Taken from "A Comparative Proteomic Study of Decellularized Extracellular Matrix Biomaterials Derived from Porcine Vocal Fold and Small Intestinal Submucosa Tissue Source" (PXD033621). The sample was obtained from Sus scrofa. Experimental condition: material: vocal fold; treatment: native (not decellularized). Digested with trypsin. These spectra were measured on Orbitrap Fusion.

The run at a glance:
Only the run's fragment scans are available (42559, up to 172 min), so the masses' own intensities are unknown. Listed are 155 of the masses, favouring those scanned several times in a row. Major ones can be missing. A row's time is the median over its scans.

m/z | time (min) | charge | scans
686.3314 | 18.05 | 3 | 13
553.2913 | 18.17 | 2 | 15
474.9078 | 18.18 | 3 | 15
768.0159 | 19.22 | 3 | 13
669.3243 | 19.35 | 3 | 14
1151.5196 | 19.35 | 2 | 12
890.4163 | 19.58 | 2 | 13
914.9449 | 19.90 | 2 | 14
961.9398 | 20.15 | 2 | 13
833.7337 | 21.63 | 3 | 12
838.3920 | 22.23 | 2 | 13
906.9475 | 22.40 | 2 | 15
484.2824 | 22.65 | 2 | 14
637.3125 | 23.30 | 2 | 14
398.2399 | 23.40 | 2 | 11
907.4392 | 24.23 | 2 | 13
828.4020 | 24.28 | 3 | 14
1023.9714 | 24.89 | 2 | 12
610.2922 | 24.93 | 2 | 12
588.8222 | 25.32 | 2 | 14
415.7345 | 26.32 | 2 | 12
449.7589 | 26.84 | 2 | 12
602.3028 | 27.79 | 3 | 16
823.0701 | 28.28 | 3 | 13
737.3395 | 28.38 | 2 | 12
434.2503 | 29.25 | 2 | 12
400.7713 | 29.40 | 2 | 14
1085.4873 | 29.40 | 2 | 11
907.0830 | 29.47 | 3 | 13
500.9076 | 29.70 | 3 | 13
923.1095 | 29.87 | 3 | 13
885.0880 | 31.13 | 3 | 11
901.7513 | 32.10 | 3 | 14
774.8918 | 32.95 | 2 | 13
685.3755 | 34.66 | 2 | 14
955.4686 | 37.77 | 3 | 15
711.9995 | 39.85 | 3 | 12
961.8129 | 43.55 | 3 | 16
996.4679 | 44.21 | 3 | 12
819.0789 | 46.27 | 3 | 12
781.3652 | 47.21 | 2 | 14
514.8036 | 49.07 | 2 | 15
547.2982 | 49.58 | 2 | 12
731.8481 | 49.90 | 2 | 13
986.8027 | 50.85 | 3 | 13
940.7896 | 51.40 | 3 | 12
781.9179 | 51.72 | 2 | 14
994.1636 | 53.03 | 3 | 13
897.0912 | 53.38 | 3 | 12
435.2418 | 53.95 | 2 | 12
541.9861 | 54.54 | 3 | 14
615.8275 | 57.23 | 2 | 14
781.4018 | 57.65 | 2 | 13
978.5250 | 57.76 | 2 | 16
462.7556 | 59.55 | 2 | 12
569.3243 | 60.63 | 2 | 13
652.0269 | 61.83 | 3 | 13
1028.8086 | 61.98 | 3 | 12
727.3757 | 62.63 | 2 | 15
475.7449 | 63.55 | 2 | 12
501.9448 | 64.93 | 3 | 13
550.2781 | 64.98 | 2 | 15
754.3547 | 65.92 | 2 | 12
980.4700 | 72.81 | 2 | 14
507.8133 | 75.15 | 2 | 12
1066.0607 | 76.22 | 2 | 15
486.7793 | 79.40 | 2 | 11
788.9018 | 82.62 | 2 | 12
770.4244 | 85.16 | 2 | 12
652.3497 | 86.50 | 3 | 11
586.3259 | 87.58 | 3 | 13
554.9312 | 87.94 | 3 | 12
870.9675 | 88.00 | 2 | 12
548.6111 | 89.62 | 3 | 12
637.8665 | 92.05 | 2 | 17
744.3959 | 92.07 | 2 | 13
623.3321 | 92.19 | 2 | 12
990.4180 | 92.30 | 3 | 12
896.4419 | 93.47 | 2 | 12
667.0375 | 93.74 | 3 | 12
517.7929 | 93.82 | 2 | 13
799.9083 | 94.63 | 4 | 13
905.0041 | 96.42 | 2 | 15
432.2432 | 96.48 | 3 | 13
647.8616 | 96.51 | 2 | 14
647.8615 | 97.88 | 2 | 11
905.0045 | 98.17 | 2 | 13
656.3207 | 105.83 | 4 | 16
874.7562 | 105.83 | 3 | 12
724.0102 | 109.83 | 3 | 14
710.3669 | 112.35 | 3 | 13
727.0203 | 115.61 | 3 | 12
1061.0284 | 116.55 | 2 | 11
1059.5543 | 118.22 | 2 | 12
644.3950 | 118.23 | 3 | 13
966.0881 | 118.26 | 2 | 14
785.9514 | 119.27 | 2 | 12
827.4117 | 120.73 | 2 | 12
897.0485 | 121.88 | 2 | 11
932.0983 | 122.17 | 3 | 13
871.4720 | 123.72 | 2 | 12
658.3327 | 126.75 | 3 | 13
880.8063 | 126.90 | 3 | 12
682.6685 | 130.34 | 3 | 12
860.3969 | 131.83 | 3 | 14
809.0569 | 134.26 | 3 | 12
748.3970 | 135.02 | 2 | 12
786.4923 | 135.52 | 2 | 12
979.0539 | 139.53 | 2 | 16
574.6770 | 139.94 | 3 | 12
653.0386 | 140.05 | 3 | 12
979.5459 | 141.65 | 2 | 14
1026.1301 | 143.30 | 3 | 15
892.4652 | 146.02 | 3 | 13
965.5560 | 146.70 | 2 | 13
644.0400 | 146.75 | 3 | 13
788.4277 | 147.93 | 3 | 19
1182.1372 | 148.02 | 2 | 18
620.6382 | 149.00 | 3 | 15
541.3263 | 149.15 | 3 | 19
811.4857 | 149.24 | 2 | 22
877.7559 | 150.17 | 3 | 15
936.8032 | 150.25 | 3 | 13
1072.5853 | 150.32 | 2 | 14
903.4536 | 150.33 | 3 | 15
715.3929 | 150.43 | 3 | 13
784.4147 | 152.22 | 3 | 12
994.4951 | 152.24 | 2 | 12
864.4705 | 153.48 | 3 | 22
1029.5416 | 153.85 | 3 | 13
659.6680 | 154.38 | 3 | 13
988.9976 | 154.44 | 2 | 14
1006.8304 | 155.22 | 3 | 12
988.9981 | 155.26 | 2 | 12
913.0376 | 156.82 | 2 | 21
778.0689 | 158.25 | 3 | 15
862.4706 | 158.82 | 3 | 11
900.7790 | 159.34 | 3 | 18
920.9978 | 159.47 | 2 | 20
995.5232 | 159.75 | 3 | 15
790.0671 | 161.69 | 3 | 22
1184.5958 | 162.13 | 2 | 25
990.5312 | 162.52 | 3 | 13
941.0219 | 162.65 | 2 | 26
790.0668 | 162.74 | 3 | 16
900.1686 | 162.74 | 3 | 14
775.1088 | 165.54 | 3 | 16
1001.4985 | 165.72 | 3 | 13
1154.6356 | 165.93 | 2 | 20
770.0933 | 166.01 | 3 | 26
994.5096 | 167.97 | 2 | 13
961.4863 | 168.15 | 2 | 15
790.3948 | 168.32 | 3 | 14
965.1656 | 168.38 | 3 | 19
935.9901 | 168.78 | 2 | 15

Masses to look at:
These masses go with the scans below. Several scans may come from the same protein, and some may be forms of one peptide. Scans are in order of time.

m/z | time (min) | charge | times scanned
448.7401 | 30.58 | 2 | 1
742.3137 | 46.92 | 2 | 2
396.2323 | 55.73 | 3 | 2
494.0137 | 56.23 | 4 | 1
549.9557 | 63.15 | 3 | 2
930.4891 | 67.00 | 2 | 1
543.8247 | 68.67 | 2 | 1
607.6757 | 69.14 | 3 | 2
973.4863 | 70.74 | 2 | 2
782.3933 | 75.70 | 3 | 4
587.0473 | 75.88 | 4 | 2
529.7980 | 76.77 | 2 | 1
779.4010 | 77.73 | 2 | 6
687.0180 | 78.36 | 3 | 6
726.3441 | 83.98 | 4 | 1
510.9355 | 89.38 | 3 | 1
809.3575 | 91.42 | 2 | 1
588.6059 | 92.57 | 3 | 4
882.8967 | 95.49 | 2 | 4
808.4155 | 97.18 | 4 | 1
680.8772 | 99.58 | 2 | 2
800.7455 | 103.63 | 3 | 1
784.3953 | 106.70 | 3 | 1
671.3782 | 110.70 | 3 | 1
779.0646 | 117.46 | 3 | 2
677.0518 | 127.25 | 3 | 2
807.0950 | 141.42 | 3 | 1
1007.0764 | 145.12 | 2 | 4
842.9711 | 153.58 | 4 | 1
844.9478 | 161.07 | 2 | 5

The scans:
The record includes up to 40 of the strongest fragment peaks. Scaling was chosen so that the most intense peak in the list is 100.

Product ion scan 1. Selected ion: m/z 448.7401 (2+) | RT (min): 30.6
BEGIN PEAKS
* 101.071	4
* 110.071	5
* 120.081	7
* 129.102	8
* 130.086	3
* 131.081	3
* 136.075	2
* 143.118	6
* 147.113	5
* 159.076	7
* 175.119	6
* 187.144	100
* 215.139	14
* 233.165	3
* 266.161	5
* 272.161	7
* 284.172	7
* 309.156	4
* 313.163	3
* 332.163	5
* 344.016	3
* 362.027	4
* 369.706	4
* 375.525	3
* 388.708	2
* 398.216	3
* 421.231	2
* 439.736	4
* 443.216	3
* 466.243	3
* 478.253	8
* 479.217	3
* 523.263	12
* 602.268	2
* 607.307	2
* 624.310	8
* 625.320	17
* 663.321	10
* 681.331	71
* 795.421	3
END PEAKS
Interpreted peaks:
- y1 +K, 147.113
- y2 +H, 284.172
- y3 +H, 421.231
- y4 +G, 478.253
- y5 +F, 625.320
- y5++, 313.163
- y6++ +L, 369.706
- y7 +G, 795.421
- y7++, 398.216
- b2 +TG, 159.076
- b3 +L, 272.161
- y1-H2O, 129.102
- y1-NH3, 130.086
- y2-H2O, 266.161
- a2, 131.081
- p-H2O++, 439.736
- internal FGHH, 479.217
- imm(H), 110.071
- imm(F), 120.081
Sequence: TGLFGHHK
ID confidence: high
Other candidates: nothing close

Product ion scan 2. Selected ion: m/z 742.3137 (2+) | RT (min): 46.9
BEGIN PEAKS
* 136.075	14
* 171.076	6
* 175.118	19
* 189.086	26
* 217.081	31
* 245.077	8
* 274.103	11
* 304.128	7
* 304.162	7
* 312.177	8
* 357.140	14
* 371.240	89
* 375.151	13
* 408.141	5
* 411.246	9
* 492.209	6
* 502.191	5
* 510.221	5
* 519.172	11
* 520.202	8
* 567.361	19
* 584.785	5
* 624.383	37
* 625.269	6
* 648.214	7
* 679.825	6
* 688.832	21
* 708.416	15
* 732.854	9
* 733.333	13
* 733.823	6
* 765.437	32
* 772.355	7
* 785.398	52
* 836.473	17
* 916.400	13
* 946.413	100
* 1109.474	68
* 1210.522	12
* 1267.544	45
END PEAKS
Interpreted peaks:
- y1 +R, 175.118
- y3 +PV, 371.240
- y5 +PV, 567.361
- y6 +G, 624.383
- y7 +C[+58.0055], 785.398
- y8 +C[+58.0055], 946.413
- y9 +Y, 1109.474
- y10 +T, 1210.522
- y11 +G, 1267.544
- b2 +SE, 217.081
- b3 +G, 274.103
- b4 +T, 375.151
- y11-H2O++, 625.269
- b4-H2O, 357.140
- b5-H2O, 520.202
- a2, 189.086
- imm(Y), 136.075
Sequence: SEGTYC[+58.0055]C[+58.0055]GPVPVR
ID confidence: high
Other candidates: nothing close

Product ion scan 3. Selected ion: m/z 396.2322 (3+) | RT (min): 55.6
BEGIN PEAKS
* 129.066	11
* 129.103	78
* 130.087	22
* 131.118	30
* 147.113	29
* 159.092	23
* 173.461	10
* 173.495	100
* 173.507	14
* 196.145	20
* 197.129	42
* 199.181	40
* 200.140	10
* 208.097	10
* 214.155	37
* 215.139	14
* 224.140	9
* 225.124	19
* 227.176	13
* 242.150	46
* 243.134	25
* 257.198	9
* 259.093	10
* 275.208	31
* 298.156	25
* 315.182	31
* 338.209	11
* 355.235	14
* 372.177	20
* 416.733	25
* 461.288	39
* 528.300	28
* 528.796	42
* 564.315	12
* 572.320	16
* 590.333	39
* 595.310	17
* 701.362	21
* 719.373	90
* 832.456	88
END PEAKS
Interpreted peaks:
- y1 +K, 147.113
- y2 +K, 275.208
- y3 +W, 461.288
- y4 +E, 590.333
- y5 +E, 719.373
- y6 +L, 832.456
- y6++, 416.733
- b2 +IQ, 242.150
- b3 +I, 355.235
- y1-H2O, 129.103
- y1-NH3, 130.087
- y2-H2O, 257.198
- y4-H2O, 572.320
- y5-H2O, 701.362
- y8-H2O++, 528.300
- y8-NH3++, 528.796
- b2-H2O, 224.140
- b2-NH3, 225.124
- b3-NH3, 338.209
- a2, 214.155
- internal IL-CO, 199.181
- internal LE-CO, 215.139
- internal IL, 227.176
- internal LE, 243.134
- internal EE, 259.093
- internal WK, 315.182
- internal LEE, 372.177
- imm(W), 159.092
Sequence: IQILEEWKK
ID confidence: high
Other candidates: nothing close

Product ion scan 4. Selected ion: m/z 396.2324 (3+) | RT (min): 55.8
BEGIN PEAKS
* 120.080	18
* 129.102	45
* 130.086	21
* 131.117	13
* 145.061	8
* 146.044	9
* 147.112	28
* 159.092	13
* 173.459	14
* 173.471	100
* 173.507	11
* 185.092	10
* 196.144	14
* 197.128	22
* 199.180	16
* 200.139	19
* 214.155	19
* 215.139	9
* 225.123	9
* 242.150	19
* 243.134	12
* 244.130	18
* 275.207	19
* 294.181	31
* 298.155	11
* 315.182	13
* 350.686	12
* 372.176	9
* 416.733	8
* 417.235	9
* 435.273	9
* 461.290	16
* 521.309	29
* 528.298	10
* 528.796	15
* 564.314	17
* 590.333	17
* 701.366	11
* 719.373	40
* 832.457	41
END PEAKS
The same precursor as scan 3 and at about the same time. Shared peaks include that scan's b2, y1, y2, y3, y4, y5, y6 and y6++.
Interpreted peaks:
- y1 +K, 147.112
- y2 +K, 275.207
- y3 +W, 461.290
- y4 +E, 590.333
- y5 +E, 719.373
- y6 +L, 832.457
- y6++, 416.733
- b2 +IQ, 242.150
- y1-H2O, 129.102
- y1-NH3, 130.086
- y5-H2O, 701.366
- y8-H2O++, 528.298
- y8-NH3++, 528.796
- b2-NH3, 225.123
- a2, 214.155
- internal LEE, 372.176
- imm(W), 159.092
Sequence: IQILEEWKK
ID confidence: high
Other candidates: nothing close

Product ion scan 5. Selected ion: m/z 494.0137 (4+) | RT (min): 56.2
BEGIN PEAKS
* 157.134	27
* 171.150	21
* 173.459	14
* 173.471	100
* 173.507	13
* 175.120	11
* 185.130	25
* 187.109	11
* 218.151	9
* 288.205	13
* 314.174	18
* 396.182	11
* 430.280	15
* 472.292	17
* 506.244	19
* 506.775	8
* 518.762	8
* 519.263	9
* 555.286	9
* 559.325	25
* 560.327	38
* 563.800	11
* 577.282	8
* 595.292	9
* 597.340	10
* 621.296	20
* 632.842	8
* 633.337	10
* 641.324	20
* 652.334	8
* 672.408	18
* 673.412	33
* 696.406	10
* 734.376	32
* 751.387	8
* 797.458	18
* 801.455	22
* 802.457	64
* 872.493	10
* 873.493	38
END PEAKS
Interpreted peaks:
- y2 +AK, 218.151
- y5 +EHI, 597.340
- y6 +V, 696.406
- y7 +T, 797.458
- y9++ +SQ, 506.775
- y10++ +N, 563.800
- b5, 621.296
- b6 +L, 734.376
- y10-NH3++, 555.286
Sequence: TKDEFLINSQTVEHIAK
ID confidence: high
Other candidates: nothing close
Likely interfering peptide: LAELEAALR [z=2] - y1 175.120, b2 185.130, y2 288.205, b3 314.174, y4 430.280, y5 559.325, y6 672.408, y7 801.455, y8 872.493

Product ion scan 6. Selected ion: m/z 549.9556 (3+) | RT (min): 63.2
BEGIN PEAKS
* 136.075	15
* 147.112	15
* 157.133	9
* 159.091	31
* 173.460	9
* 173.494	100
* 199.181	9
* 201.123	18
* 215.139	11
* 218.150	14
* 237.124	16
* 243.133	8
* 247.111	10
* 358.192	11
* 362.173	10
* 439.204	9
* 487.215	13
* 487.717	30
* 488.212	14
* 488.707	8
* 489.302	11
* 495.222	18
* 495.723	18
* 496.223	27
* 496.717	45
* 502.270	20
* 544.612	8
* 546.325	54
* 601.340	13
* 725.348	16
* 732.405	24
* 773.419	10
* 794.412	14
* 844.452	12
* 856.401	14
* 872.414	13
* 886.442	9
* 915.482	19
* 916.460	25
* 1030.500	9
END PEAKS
Interpreted peaks:
- y1 +K, 147.112
- y2 +A, 218.150
- y5 +SAI, 489.302
- y6 +G, 546.325
- y7 +W, 732.405
- b4, 502.270
- b5 +V, 601.340
- b9, 916.460
- y2-NH3, 201.123
- y7-NH3++, 358.192
- y9-NH3, 886.442
- y11-NH3, 1030.500
- imm(W), 159.091
Sequence: KVC[+58.0055]IVGSGNWGSAIAK
ID confidence: fairly high
Other candidates: nothing close

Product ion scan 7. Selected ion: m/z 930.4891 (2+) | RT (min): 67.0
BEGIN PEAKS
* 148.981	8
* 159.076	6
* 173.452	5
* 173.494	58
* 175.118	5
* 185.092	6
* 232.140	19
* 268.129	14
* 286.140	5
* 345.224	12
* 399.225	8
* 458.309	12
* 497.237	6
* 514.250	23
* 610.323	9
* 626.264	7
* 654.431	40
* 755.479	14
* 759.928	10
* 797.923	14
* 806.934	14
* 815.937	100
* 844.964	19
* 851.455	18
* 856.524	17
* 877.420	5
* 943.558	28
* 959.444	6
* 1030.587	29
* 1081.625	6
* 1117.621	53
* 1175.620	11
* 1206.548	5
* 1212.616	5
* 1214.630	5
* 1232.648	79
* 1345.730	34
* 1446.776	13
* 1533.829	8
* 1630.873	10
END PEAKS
Interpreted peaks:
- y1 +R, 175.118
- y2 +G, 232.140
- y3 +L, 345.224
- y4 +L, 458.309
- y6 +PV, 654.431
- y7 +T, 755.479
- y8 +T, 856.524
- y9 +S, 943.558
- y10 +S, 1030.587
- y11 +S, 1117.621
- y12 +D, 1232.648
- y13 +L, 1345.730
- y14 +T, 1446.776
- y16 +PS, 1630.873
- y16++, 815.937
- y17++ +A, 851.455
- b2 +SA, 159.076
- b13, 1206.548
- y12-H2O, 1214.630
- y16-H2O++, 806.934
- b6-H2O, 497.237
- b7-H2O, 610.323
- internal PS, 185.092
- internal PST-H2O, 268.129
- internal PST, 286.140
- internal PSTL, 399.225
- internal PSTLD, 514.250
Sequence: SAAPSTLDSSSTTPVLLGR
ID confidence: high
Other candidates: nothing close

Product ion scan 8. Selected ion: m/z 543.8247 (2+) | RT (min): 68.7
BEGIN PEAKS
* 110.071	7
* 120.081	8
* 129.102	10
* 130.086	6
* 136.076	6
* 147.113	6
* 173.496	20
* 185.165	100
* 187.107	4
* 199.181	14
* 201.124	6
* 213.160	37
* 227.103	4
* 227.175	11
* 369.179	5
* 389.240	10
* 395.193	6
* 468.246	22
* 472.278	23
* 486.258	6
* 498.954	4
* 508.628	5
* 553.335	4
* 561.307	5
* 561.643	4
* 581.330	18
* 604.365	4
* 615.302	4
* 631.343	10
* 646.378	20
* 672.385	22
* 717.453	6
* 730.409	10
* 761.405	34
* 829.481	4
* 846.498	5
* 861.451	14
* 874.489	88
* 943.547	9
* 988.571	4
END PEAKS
Interpreted peaks:
- y1 +K, 147.113
- y3 +LE, 389.240
- y6 +GSI, 646.378
- y7 +D, 761.405
- y8 +L, 874.489
- b2 +VI, 213.160
- y1-H2O, 129.102
- y1-NH3, 130.086
- a2, 185.165
- internal IL-CO, 199.181
- internal SI, 201.124
- internal IL, 227.175
Sequence: VILDGSILEK
ID confidence: high
Other candidates: nothing close

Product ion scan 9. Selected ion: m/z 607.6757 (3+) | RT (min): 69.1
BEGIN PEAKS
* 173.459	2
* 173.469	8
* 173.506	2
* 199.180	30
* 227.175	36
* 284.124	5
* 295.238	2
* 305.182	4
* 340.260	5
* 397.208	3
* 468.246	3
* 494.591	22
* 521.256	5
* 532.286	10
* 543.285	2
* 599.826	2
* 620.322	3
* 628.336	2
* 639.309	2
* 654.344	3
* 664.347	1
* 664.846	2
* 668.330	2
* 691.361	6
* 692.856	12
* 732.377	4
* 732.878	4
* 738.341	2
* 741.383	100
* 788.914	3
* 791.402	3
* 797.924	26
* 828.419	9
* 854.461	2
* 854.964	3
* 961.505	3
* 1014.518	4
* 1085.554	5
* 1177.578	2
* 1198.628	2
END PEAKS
Interpreted peaks:
- y3 +GTK, 305.182
- y5 +SE, 521.256
- y6 +V, 620.322
- y7 +A, 691.361
- y8 +H, 828.419
- y9 +K[+58.0055], 1014.518
- y10 +A, 1085.554
- y10++, 543.285
- y11 +L, 1198.628
- y11++, 599.826
- y12++ +E, 664.347
- y13++ +G, 692.856
- y14++ +P, 741.383
- y14+++, 494.591
- y15++ +L, 797.924
- y15+++, 532.286
- y16++ +L, 854.461
- b2 +LL, 227.175
- b3 +L, 340.260
- y14-H2O++, 732.377
- y14-NH3++, 732.878
- y15-H2O++, 788.914
- a2, 199.180
- internal PGE, 284.124
- internal LPGE, 397.208
- internal PGELA, 468.246
- internal PGELAK[+58.0055], 654.344
- y12++ isotope, 664.846
- y16++ isotope, 854.964
Sequence: LLLPGELAK[+58.0055]HAVSEGTK
ID confidence: medium
Other candidates: nothing close

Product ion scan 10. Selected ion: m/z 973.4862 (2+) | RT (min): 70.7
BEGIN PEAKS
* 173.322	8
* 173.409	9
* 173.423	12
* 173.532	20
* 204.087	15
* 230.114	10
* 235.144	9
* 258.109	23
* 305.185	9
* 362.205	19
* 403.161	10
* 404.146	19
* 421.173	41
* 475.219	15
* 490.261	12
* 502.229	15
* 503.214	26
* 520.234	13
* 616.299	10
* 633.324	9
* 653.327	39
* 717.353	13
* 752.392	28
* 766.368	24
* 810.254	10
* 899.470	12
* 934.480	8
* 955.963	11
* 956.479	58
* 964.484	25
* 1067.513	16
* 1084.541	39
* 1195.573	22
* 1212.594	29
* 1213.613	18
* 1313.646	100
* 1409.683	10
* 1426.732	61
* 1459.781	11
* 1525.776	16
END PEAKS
Interpreted peaks:
- y3 +SAK, 305.185
- y4 +G, 362.205
- y5 +Q, 490.261
- y6 +Y, 653.327
- y7 +V, 752.392
- y8 +F, 899.470
- y9 +G, 956.479
- y10 +Q, 1084.541
- y11 +Q, 1212.594
- y12 +T, 1313.646
- y13 +L, 1426.732
- y14 +V, 1525.776
- b2 +QE, 258.109
- b3 +Y, 421.173
- b4 +V, 520.234
- b5 +L, 633.324
- y10-NH3, 1067.513
- y11-NH3, 1195.573
- y13-NH3, 1409.683
- b3-H2O, 403.161
- b3-NH3, 404.146
- b4-H2O, 502.229
- b4-NH3, 503.214
- b5-NH3, 616.299
- b6-NH3, 717.353
- a2, 230.114
- p-H2O++, 964.484
Sequence: QEYVLTQQGFVYQGSAK
ID confidence: high
Other candidates: nothing close

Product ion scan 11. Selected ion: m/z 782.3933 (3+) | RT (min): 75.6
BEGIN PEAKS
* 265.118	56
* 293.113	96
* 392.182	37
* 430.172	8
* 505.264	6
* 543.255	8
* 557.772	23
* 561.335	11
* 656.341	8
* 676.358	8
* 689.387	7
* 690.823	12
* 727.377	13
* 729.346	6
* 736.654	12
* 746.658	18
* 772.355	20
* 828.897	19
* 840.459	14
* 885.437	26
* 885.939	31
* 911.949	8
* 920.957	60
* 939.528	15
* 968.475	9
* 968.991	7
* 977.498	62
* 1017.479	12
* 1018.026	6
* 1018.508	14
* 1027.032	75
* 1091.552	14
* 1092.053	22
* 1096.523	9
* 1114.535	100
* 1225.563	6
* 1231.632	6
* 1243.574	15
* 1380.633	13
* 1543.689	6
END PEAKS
Interpreted peaks:
- y5, 561.335
- y6 +D, 676.358
- y9 +PED, 1017.479
- y10 +P, 1114.535
- y10++, 557.772
- y11 +E, 1243.574
- y12 +H, 1380.633
- y12++, 690.823
- y13 +Y, 1543.689
- y13++, 772.355
- y14++ +L, 828.897
- y15++ +L, 885.437
- y16++ +A, 920.957
- y17++ +L, 977.498
- y18++ +V, 1027.032
- y19++ +E, 1091.552
- b2 +YE, 293.113
- b3 +V, 392.182
- b4 +L, 505.264
- b6 +AL, 689.387
- b10, 1231.632
- y10-H2O, 1096.523
- y11-H2O, 1225.563
- y16-H2O++, 911.949
- y17-NH3++, 968.991
- y18-H2O++, 1018.026
- y18-NH3++, 1018.508
- a2, 265.118
- internal YHE, 430.172
- internal LYHE, 543.255
- y15++ isotope, 885.939
- y19++ isotope, 1092.053
Sequence: YEVLALLYHEPPEDDKASQK
ID confidence: high
Other candidates: nothing close

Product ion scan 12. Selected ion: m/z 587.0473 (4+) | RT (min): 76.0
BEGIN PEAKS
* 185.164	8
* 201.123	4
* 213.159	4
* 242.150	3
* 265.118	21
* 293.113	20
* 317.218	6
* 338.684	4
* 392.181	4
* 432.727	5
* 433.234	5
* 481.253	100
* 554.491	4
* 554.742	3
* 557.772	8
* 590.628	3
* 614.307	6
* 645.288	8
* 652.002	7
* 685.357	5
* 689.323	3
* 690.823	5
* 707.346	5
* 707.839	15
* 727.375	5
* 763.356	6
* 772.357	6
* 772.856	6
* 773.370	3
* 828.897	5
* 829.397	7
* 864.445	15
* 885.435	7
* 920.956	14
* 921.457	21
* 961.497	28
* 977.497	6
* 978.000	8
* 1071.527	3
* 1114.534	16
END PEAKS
The same neutral mass as scan 11, at another charge and at about the same time. Shared peaks include that scan's y10, y10++, y12++, y13++, y14++, y15++, y16++ and y17++.
Interpreted peaks:
- y6++, 338.684
- y10, 1114.534
- y10++, 557.772
- y12++ +HE, 690.823
- y13++ +Y, 772.357
- y14++ +L, 828.897
- y15++ +L, 885.435
- y15+++, 590.628
- y16++ +A, 920.956
- y16+++, 614.307
- y17++ +L, 977.497
- y17+++, 652.002
- b2 +YE, 293.113
- b3 +V, 392.181
- a2, 265.118
- y13++ isotope, 772.856
- y14++ isotope, 829.397
- y16++ isotope, 921.457
- y17++ isotope, 978.000
Sequence: YEVLALLYHEPPEDDKASQK
ID confidence: high
Other candidates: nothing close

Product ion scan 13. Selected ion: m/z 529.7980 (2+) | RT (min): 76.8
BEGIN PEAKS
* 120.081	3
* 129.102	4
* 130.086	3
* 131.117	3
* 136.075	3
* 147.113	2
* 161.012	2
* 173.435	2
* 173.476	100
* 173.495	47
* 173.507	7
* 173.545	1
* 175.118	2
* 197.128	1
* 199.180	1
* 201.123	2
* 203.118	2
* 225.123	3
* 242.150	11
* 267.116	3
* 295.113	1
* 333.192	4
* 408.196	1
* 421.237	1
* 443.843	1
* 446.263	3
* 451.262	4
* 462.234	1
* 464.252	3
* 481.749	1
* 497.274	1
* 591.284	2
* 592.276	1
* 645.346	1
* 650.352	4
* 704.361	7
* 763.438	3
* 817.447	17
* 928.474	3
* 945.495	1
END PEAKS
Against scan 3, the neutral mass is about 128.09 Da lighter. The peaks in common include scan 3's b2 and y1. Shifted by that mass: that scan's y3 to 333.192 (y2 here), y4 to 462.234 (y3 here), y6 to 704.361 (y5 here).
Interpreted peaks:
- y1 +K, 147.113
- y2 +W, 333.192
- y3 +E, 462.234
- y5 +LE, 704.361
- y6 +I, 817.447
- y7 +Q, 945.495
- b2 +IQ, 242.150
- y1-H2O, 129.102
- y1-NH3, 130.086
- y7-NH3, 928.474
- y7-H2O++, 464.252
- b2-NH3, 225.123
Sequence: IQILEEWK
ID confidence: high
Other candidates: nothing close

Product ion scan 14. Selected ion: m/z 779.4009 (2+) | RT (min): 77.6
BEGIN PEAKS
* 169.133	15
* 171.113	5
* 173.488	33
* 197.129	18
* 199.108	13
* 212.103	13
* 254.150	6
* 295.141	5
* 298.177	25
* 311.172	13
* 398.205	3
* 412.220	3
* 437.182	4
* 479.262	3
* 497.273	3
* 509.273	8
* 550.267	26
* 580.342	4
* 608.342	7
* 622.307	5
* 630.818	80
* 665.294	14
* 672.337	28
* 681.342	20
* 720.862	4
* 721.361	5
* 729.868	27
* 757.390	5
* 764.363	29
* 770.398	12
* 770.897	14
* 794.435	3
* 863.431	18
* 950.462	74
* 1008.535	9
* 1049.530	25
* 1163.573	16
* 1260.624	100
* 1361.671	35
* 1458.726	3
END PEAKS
Interpreted peaks:
- y3 +TC[+58.0055]R, 437.182
- y4 +L, 550.267
- y5 +D, 665.294
- y6 +V, 764.363
- y7 +V, 863.431
- y8 +S, 950.462
- y9 +V, 1049.530
- y10 +N, 1163.573
- y11 +P, 1260.624
- y11++, 630.818
- y12 +T, 1361.671
- y12++, 681.342
- y13 +P, 1458.726
- y13++, 729.868
- b2 +VP, 197.129
- b3 +T, 298.177
- b5 +PN, 509.273
- b6 +V, 608.342
- b8 +SV, 794.435
- b10 +VD, 1008.535
- y11-NH3++, 622.307
- y12-H2O++, 672.337
- y13-H2O++, 720.862
- y13-NH3++, 721.361
- a2, 169.133
- a6, 580.342
- p-H2O++, 770.398
- internal PT-CO, 171.113
- internal PT, 199.108
- internal PN, 212.103
- internal PNV, 311.172
- internal PNVS, 398.205
- internal TPNV, 412.220
- internal PNVSV, 497.273
- p-H2O++ isotope, 770.897
Sequence: VPTPNVSVVDLTC[+58.0055]R
ID confidence: high
Other candidates: nothing close

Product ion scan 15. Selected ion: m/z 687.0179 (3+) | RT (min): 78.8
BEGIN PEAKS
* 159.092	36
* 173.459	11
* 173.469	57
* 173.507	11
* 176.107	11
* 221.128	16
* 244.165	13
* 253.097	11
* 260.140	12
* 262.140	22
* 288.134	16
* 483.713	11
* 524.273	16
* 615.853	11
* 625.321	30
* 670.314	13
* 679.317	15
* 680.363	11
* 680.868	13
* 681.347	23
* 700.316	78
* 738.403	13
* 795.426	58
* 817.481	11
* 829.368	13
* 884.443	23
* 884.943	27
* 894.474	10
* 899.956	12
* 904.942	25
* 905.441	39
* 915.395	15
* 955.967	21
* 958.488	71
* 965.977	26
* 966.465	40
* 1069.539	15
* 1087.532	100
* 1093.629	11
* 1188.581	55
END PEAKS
Interpreted peaks:
- y2 +DK, 262.140
- y6, 700.316
- y7 +E, 829.368
- y8++ +H, 483.713
- y15++, 884.443
- y16++ +Y, 965.977
- b7, 817.481
- b9 +LY, 1093.629
- b10++ +H, 615.853
- b11++ +E, 680.363
- p-NH3+++, 681.347
- b11++ isotope, 680.868
- y15++ isotope, 884.943
Sequence: KYEVLALLYHEPPEDDK
ID confidence: fairly high
Other candidates: nothing close
Likely interfering peptide: WTEYGLTFTEK [z=2] - b2 288.134, y4 524.273, y5 625.321, y6 738.403, y7 795.426, y8 958.488, y9 1087.532, y10 1188.581

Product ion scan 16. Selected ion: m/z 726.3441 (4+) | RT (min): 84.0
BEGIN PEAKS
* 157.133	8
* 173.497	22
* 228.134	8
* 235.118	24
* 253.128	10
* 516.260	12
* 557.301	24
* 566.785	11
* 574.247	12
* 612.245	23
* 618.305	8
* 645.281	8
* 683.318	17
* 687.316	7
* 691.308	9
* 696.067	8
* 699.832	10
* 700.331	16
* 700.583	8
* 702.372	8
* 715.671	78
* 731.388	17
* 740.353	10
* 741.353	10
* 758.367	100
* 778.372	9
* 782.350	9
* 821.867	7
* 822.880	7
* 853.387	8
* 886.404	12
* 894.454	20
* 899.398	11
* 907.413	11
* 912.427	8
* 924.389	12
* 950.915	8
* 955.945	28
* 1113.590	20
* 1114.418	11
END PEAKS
Interpreted peaks:
- y5, 618.305
- y6 +L, 731.388
- y7 +Y, 894.454
- y8++ +H, 516.260
- y9++ +T, 566.785
- y14++, 899.398
- y15++ +L, 955.945
- y16+++ +H, 683.318
- y17+++ +P, 715.671
- b7, 758.367
- b12++, 691.308
- b22+++, 886.404
- b7-H2O, 740.353
- a2, 157.133
- internal QV, 228.134
- internal PH, 235.118
Sequence: LATDKNDPHLC[+58.0055]DFIETHYLDEQVK
ID confidence: fairly high
Other candidates: nothing close

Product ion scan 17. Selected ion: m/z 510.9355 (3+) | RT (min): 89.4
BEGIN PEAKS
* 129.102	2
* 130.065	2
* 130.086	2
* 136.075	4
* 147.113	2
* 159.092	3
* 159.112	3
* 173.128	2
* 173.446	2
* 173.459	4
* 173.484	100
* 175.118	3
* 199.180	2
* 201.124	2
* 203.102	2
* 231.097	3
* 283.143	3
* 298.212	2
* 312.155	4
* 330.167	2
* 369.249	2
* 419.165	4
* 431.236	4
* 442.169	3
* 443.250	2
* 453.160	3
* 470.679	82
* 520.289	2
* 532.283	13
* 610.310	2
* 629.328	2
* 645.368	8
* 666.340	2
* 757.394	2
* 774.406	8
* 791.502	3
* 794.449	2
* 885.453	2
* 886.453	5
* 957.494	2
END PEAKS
Interpreted peaks:
- y1 +R, 175.118
- y3 +QQ, 431.236
- y4 +T, 532.283
- y5 +L, 645.368
- y6 +E, 774.406
- b2 +VT, 201.124
- b3 +E, 330.167
- b4 +I, 443.250
- b5 +W, 629.328
- b6 +Q, 757.394
- y7-NH3, 885.453
- b3-H2O, 312.155
- a2, 173.128
- imm(W), 159.092
Sequence: VTEIWQELTQQR
ID confidence: high
Other candidates: nothing close

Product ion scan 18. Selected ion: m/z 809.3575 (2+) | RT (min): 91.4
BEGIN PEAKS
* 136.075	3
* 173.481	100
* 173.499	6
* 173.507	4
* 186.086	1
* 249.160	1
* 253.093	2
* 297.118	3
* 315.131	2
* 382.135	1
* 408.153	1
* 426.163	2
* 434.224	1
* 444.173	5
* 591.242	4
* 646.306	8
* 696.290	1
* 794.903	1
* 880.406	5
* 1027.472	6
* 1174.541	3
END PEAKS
Interpreted peaks:
- y4, 434.224
- y6 +PD, 646.306
- y8 +AY, 880.406
- y9 +F, 1027.472
- y10 +F, 1174.541
- b3 +[+27.9949]-TGQ, 315.131
- b4 +E, 444.173
- b5 +F, 591.242
- b3-H2O, 297.118
- b4-H2O, 426.163
- imm(Y), 136.075
Sequence: [+27.9949]-TGQEFFAYPDASEK
ID confidence: very low
Other candidates: nothing close

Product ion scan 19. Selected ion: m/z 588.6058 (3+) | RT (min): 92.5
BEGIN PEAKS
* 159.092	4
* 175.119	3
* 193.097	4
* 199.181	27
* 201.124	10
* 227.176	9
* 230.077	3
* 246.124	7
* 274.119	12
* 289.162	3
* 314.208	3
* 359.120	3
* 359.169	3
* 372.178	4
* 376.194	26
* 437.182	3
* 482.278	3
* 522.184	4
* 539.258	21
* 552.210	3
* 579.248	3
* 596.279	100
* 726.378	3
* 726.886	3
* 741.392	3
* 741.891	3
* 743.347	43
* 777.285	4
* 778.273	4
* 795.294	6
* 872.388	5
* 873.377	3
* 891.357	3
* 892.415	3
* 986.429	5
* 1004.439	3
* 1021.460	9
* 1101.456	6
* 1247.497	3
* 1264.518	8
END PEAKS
Interpreted peaks:
- y1 +R, 175.119
- y2 +N, 289.162
- y3 +S, 376.194
- y4 +Y, 539.258
- y5 +G, 596.279
- y6 +F, 743.347
- y6++, 372.178
- y7 +E, 872.388
- y8 +N, 986.429
- y9 +D, 1101.456
- y10 +Y, 1264.518
- b2 +LI, 227.176
- b3 +S, 314.208
- b7, 892.415
- b8 +E, 1021.460
- y3-NH3, 359.169
- y5-NH3, 579.248
- y10-NH3, 1247.497
- b4-H2O, 482.278
- b8-NH3, 1004.439
- a2, 199.181
- internal IS, 201.124
- internal DN, 230.077
- internal SW-CO, 246.124
- internal SW, 274.119
- internal DNE, 359.120
- internal SWY, 437.182
- internal YDNE, 522.184
- internal SWYD, 552.210
- imm(W), 159.092
Sequence: LISWYDNEFGYSNR
ID confidence: high
Other candidates: nothing close

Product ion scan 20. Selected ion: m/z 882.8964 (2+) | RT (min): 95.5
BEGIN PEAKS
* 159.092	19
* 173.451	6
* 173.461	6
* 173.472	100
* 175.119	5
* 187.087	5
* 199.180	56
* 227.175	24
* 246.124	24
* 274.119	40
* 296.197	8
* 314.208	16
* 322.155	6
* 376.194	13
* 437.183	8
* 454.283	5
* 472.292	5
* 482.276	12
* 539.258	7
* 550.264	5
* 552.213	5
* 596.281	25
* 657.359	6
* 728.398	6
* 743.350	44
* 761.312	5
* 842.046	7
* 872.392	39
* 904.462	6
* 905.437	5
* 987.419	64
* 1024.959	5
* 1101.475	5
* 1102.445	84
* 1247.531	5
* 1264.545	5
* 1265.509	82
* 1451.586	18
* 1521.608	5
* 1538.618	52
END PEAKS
Compared with scan 19, this peptide measures about 0.98 Da heavier. The peaks in common include scan 19's b2, b3, y1, y3, y4, y5, y6 and y7. Shifted by that mass: scan 19's y8 to 987.419, y9 to 1102.445, y10 to 1265.509.
Interpreted peaks:
- y1 +R, 175.119
- y3 +SN, 376.194
- y4 +Y, 539.258
- y5 +G, 596.281
- y6 +F, 743.350
- y7 +E, 872.392
- y8 +N[+0.9840], 987.419
- y9 +D, 1102.445
- y10 +Y, 1265.509
- y11 +W, 1451.586
- y12 +S, 1538.618
- b2 +LI, 227.175
- b3 +S, 314.208
- b3-H2O, 296.197
- b4-H2O, 482.276
- a2, 199.180
- internal SW-CO, 246.124
- internal SW, 274.119
- internal SWY, 437.183
- internal ISWY, 550.264
- internal SWYD, 552.213
- imm(W), 159.092
Sequence: LISWYDN[+0.9840]EFGYSNR
ID confidence: high
Other candidates: nothing close

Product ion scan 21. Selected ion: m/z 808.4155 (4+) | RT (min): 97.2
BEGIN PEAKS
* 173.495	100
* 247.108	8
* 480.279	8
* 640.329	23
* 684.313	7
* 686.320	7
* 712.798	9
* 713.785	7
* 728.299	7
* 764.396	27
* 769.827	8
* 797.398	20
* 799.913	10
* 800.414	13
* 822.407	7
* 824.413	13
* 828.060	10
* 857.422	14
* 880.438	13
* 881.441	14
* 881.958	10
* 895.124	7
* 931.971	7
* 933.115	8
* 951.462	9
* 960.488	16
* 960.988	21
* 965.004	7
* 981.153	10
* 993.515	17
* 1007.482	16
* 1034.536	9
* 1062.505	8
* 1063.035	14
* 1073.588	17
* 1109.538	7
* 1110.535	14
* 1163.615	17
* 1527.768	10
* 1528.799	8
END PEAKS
Interpreted peaks:
- y10, 1073.588
- y14, 1527.768
- y14++, 764.396
- y15++ +A, 799.913
- y16++ +Y, 881.441
- y17++ +T, 931.971
- y18++ +G, 960.488
- b6, 684.313
- b7 +I, 797.398
- b9 +PV, 993.515
- b11 +LG, 1163.615
- y18-H2O++, 951.462
- y15++ isotope, 800.414
- y18++ isotope, 960.988
Sequence: LNDGHFIPVLGFGTYAPEEVPKSEALEATK picked at isotope +1
ID confidence: fairly high
Other candidates: nothing close

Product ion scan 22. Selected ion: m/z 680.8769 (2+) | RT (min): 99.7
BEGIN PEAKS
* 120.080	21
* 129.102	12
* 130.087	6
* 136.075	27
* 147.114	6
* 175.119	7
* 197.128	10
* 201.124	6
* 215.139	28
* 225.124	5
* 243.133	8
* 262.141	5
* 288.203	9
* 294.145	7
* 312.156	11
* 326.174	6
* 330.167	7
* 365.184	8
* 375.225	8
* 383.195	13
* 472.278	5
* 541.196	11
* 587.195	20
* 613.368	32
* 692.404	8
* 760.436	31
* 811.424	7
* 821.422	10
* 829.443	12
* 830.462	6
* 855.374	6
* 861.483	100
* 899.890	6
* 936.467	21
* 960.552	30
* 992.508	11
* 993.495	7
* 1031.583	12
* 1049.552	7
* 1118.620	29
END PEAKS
Interpreted peaks:
- y1 +R, 175.119
- y2 +I, 288.203
- y5 +PDI, 613.368
- y6 +F, 760.436
- y7 +T, 861.483
- y8 +V, 960.552
- y9 +A, 1031.583
- y10 +S, 1118.620
- b2 +EL, 243.133
- b3 +S, 330.167
- b2-H2O, 225.124
- b3-H2O, 312.156
- b4-H2O, 383.195
- a2, 215.139
- internal LS, 201.124
- internal PDI, 326.174
- imm(F), 120.080
Sequence: ELSAVTFPDIIR
ID confidence: high
Other candidates: nothing close

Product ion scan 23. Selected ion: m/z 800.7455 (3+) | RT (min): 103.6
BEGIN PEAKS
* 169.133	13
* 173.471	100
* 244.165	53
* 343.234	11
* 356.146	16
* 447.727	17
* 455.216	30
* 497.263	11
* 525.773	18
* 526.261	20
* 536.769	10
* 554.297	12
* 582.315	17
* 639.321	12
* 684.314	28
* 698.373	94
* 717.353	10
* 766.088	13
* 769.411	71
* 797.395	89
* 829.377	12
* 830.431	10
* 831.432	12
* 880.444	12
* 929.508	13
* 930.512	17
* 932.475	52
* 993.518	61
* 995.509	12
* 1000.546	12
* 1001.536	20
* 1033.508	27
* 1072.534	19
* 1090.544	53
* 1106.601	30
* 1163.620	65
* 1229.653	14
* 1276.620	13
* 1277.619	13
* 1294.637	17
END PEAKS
Interpreted peaks:
- y2 +PK, 244.165
- y3 +V, 343.234
- y6 +PEE, 698.373
- y7 +A, 769.411
- y8 +Y, 932.475
- y10 +GT, 1090.544
- y12 +GF, 1294.637
- b6, 684.314
- b7 +I, 797.395
- b8++ +P, 447.727
- b9 +V, 993.518
- b9++, 497.263
- b10 +L, 1106.601
- b11 +G, 1163.620
- b11++, 582.315
- y10-H2O, 1072.534
- y10-H2O++, 536.769
- y12-H2O, 1276.620
- internal PEE, 356.146
- internal PEEV, 455.216
- y12-H2O isotope, 1277.619
Sequence: LNDGHFIPVLGFGTYAPEEVPK
ID confidence: high
Other candidates: nothing close

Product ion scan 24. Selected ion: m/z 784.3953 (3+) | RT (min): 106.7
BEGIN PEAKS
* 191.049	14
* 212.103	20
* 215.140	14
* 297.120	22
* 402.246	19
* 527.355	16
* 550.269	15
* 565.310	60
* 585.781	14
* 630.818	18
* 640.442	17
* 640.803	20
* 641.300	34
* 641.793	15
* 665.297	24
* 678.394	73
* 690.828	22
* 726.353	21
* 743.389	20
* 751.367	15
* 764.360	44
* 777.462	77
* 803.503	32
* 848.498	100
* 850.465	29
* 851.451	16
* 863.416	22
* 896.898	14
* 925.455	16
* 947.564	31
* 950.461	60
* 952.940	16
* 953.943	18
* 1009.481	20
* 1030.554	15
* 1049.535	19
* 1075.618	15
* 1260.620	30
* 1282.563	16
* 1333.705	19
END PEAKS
Interpreted peaks:
- y4, 550.269
- y5 +D, 665.297
- y6 +V, 764.360
- y7 +V, 863.416
- y8 +S, 950.461
- y9 +V, 1049.535
- b2 +LT, 215.140
Sequence: LTGM[+15.9949]AFRVPTPDVSVVDLTC[+58.0055]R
ID confidence: medium
Other candidates: LTGM[+15.9949]AFRVPTPN[+0.9840]VSVVDLTC[+58.0055]R, very low; LTGM[+15.9949]AFRVPTPNVSVVDLTC[+58.0055]R picked at isotope +1, very low

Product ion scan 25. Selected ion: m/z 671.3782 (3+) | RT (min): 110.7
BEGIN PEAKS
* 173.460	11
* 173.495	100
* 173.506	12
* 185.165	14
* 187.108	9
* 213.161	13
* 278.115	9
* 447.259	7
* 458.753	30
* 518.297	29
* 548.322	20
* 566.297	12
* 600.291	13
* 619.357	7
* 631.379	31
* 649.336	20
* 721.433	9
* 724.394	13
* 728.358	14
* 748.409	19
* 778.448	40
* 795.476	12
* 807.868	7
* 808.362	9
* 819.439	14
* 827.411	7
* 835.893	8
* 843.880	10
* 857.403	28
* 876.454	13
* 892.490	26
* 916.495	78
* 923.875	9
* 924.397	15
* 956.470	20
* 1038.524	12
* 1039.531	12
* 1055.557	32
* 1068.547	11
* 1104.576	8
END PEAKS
Interpreted peaks:
- y5, 649.336
- y6 +V, 748.409
- y7 +A, 819.439
- y8 +P, 916.495
- y8++, 458.753
- y10 +ST, 1104.576
- b2 +LV, 213.161
- b8, 795.476
- b8-NH3, 778.448
- a2, 185.165
Sequence: LVIGQNGILSTPAVSC[+58.0055]IIR
ID confidence: fairly high
Other candidates: nothing close

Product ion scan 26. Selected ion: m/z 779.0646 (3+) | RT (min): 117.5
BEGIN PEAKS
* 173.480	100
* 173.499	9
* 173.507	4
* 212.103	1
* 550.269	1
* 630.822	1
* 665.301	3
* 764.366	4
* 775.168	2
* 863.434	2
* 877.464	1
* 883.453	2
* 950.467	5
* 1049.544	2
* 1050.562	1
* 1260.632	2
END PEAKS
Interpreted peaks:
- y4, 550.269
- y5 +D, 665.301
- y6 +V, 764.366
- y7 +V, 863.434
- y8 +S, 950.467
- y9 +V, 1049.544
- y11 +PN, 1260.632
- y11++, 630.822
Sequence: LTGMAFRVPTPNVSVVDLTC[+58.0055]R picked at isotope +1
ID confidence: low
Other candidates: LTGMAFRVPTPDVSVVDLTC[+58.0055]R, low
The evidence is split between these peptides.

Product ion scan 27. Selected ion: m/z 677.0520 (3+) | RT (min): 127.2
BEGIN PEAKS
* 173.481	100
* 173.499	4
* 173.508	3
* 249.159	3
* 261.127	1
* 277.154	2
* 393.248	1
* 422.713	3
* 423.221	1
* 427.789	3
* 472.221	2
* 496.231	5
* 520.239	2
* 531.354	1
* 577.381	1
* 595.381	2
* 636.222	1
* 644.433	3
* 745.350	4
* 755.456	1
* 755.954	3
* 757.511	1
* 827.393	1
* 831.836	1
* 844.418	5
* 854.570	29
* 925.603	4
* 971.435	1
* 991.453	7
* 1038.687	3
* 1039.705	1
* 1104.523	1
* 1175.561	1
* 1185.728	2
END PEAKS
Interpreted peaks:
- y5, 531.354
- y6 +I, 644.433
- y7 +L, 757.511
- y8 +P, 854.570
- y8++, 427.789
- y9 +A, 925.603
- y10 +L, 1038.687
- y11 +M[+15.9949], 1185.728
- y14++ +PQV, 755.456
- b2 +IY, 277.154
- b4 +QD, 520.239
- b6 +PQ, 745.350
- b7 +V, 844.418
- b8 +M[+15.9949], 991.453
- b9 +L, 1104.523
- b10 +A, 1175.561
- b7-NH3, 827.393
- a2, 249.159
- internal PQVM[+15.9949], 472.221
- internal PLISIA, 595.381
Sequence: IYQDPQVM[+15.9949]LAPLISIALK
ID confidence: high
Other candidates: nothing close

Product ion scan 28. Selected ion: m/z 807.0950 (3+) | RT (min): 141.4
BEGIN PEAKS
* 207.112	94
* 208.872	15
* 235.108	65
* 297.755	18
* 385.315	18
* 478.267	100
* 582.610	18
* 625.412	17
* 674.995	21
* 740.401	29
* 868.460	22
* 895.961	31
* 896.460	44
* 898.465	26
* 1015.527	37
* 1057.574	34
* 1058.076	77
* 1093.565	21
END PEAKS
Interpreted peaks:
- y4, 478.267
- y6 +YV, 740.401
- y7 +Q, 868.460
- y8 +F, 1015.527
- y15++, 895.961
- y18++ +PIL, 1057.574
- b2 +SF, 235.108
- a2, 207.112
- y15++ isotope, 896.460
- y18++ isotope, 1058.076
Sequence: SFAPILPHLAEEVFQYVPYAK
ID confidence: fairly high
Other candidates: nothing close

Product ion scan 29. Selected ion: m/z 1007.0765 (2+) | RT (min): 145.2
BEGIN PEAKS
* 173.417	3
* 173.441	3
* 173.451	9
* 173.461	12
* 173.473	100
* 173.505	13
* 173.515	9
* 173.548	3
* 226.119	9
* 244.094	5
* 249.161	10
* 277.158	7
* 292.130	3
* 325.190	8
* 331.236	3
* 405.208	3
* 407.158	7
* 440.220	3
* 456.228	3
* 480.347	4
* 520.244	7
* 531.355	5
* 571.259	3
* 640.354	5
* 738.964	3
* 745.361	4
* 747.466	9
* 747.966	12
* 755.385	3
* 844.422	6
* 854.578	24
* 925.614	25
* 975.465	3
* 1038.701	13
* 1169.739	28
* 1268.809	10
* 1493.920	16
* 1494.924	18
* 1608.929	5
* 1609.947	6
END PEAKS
Relative to scan 27, the neutral mass is about 16.00 Da lighter. The peaks in common include scan 27's b2, b4, b6, b7, y5, y8, y9 and y10. Moved by the same mass, divided by the ion's charge: that scan's b8 to 975.465, y11 to 1169.739, y14++ to 747.466.
Interpreted peaks:
- y3 +ALK, 331.236
- y5 +SI, 531.355
- y8 +PLI, 854.578
- y9 +A, 925.614
- y10 +L, 1038.701
- y11 +M, 1169.739
- y12 +V, 1268.809
- y14 +PQ, 1493.920
- y14++, 747.466
- b2 +IY, 277.158
- b4 +QD, 520.244
- b6 +PQ, 745.361
- b7 +V, 844.422
- b8 +M, 975.465
- a2, 249.161
- internal PQ, 226.119
- internal QD, 244.094
- internal YQ, 292.130
- internal PQV, 325.190
- internal YQD, 407.158
- internal DPQV, 440.220
- internal PQVM, 456.228
- internal PQVMLA, 640.354
- y14++ isotope, 747.966
- y14 isotope, 1494.924
Sequence: IYQDPQVMLAPLISIALK
ID confidence: high
Other candidates: nothing close

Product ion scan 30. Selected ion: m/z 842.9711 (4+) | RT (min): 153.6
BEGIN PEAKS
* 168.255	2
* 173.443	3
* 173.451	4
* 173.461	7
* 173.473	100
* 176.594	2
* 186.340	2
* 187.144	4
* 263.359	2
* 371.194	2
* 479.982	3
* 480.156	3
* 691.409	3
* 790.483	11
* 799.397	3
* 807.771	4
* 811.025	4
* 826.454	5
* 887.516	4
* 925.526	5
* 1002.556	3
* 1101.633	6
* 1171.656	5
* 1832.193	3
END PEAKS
Interpreted peaks:
- y7, 826.454
- y8 +V, 925.526
- y10 +FV, 1171.656
- b7, 691.409
- b8 +V, 790.483
- b10 +PD, 1002.556
- b11 +V, 1101.633
Sequence: LPPNVVAVPDVVQASADADILIFVVPHQFIGK
ID confidence: low
Other candidates: nothing close

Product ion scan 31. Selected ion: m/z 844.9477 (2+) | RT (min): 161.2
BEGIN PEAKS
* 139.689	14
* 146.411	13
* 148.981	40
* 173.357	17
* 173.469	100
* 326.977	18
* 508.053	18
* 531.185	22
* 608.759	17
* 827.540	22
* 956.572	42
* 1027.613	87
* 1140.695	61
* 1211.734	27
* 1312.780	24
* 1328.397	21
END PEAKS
Interpreted peaks:
- y7, 827.540
- y8 +E, 956.572
- y9 +A, 1027.613
- y10 +L, 1140.695
- y11 +A, 1211.734
- y12 +T, 1312.780
- b5-H2O, 531.185
Sequence: SC[+58.0055]QTALAEILDVLVR
ID confidence: fairly high
Other candidates: nothing close

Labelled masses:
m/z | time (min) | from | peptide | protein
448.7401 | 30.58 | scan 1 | TGLFGHHK | ZG16B
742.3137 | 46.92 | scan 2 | SEGTYC[+58.0055]C[+58.0055]GPVPVR | TGM2
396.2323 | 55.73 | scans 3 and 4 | IQILEEWKK | NQO1
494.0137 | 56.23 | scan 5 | TKDEFLINSQTVEHIAK | Isoleucine--tRNA ligase, mitochondrial (A0A8D1VQX1)
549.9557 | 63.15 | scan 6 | KVC[+58.0055]IVGSGNWGSAIAK | Glycerol-3-phosphate dehydrogenase [NAD(+)] (A0A8D1GPN9)
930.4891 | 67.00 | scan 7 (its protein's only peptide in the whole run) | SAAPSTLDSSSTTPVLLGR | Signal recognition particle receptor subunit beta (A0A8D1UFE7) (rests on one peptide)
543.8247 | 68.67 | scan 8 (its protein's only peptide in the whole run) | VILDGSILEK | PTGR2 (rests on one peptide)
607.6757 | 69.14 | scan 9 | LLLPGELAK[+58.0055]HAVSEGTK (uncertain) | H2BC9, if the peptide is right
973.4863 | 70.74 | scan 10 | QEYVLTQQGFVYQGSAK | TGM2
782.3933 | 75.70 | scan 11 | YEVLALLYHEPPEDDKASQK | CASQ1
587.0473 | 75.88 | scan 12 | YEVLALLYHEPPEDDKASQK | CASQ1
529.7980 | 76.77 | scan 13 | IQILEEWK | NQO1
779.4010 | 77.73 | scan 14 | VPTPNVSVVDLTC[+58.0055]R | GAPDH
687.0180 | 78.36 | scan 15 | KYEVLALLYHEPPEDDK | CASQ1
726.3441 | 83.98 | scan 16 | LATDKNDPHLC[+58.0055]DFIETHYLDEQVK | Ferritin (A0A8D0ZSF0)
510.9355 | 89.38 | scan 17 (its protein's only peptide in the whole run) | VTEIWQELTQQR | SOD3 (rests on one peptide)
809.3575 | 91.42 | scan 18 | [+27.9949]-TGQEFFAYPDASEK (only a guess) | ZG16B, if the peptide is right
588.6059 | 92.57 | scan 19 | LISWYDNEFGYSNR | GAPDH
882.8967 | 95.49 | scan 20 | LISWYDN[+0.9840]EFGYSNR | GAPDH
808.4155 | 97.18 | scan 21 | LNDGHFIPVLGFGTYAPEEVPKSEALEATK picked at isotope +1 | Aldo-keto reductase family 1 member C1 (A0A480W2D6)
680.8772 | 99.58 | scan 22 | ELSAVTFPDIIR | STAT1
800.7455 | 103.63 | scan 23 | LNDGHFIPVLGFGTYAPEEVPK | Aldo-keto reductase family 1 member C1 (A0A480W2D6)
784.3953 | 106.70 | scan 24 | LTGM[+15.9949]AFRVPTPDVSVVDLTC[+58.0055]R (uncertain) | GAPDH (or a close relative), if the peptide is right
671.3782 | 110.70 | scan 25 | LVIGQNGILSTPAVSC[+58.0055]IIR | Phosphoglucomutase-1 (A0A480K2R3)
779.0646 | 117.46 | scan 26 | LTGMAFRVPTPNVSVVDLTC[+58.0055]R picked at isotope +1 (uncertain) | GAPDH, if the peptide is right
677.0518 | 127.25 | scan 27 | IYQDPQVM[+15.9949]LAPLISIALK | Phosphoglucomutase-1 (A0A480K2R3)
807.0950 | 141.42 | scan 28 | SFAPILPHLAEEVFQYVPYAK | Isoleucine--tRNA ligase, mitochondrial (A0A8D1VQX1)
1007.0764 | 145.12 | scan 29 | IYQDPQVMLAPLISIALK | Phosphoglucomutase-1 (A0A480K2R3)
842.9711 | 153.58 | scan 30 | LPPNVVAVPDVVQASADADILIFVVPHQFIGK (uncertain) | Glycerol-3-phosphate dehydrogenase [NAD(+)] (A0A8D1GPN9), if the peptide is right
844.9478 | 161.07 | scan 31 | SC[+58.0055]QTALAEILDVLVR | Isoleucine--tRNA ligase, mitochondrial (A0A8D1VQX1)

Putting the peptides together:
- Scans 2 and 10: 2 peptides of Protein-glutamine gamma-glutamyltransferase 2 (TGM2, A0A8D1U9A1). These scans cover residues 157-173 and 365-377 of its 687 residues.
- Scans 3, 4 and 13: 2 peptides of NAD(P)H dehydrogenase [quinone] 1 (NQO1, A0A8D1K4J0). These scans cover residues 205-213 of its 277 residues.
- Scans 5, 28 and 31: 3 peptides of Isoleucine--tRNA ligase, mitochondrial (A0A8D1VQX1). These scans cover residues 539-555 and 820-855 of its 1014 residues.
- Scans 11, 12 and 15: 2 peptides of Calsequestrin (CASQ1, A0A8D0QQ55). These scans cover residues 63-83 of its 463 residues.
- Scans 14, 19 and 20: 2 peptides of Glyceraldehyde-3-phosphate dehydrogenase (GAPDH, P00355). These scans cover residues 233-246 and 308-321 of its 333 residues. Scans 24 and 26 may belong here too.
- Scans 21 and 23: 2 peptides of Aldo-keto reductase family 1 member C1 (A0A480W2D6). These scans cover residues 117-146 of its 426 residues.
- Scans 25, 27 and 29: 2 peptides of Phosphoglucomutase-1 (A0A480K2R3). These scans cover residues 114-132 and 556-573 of its 590 residues.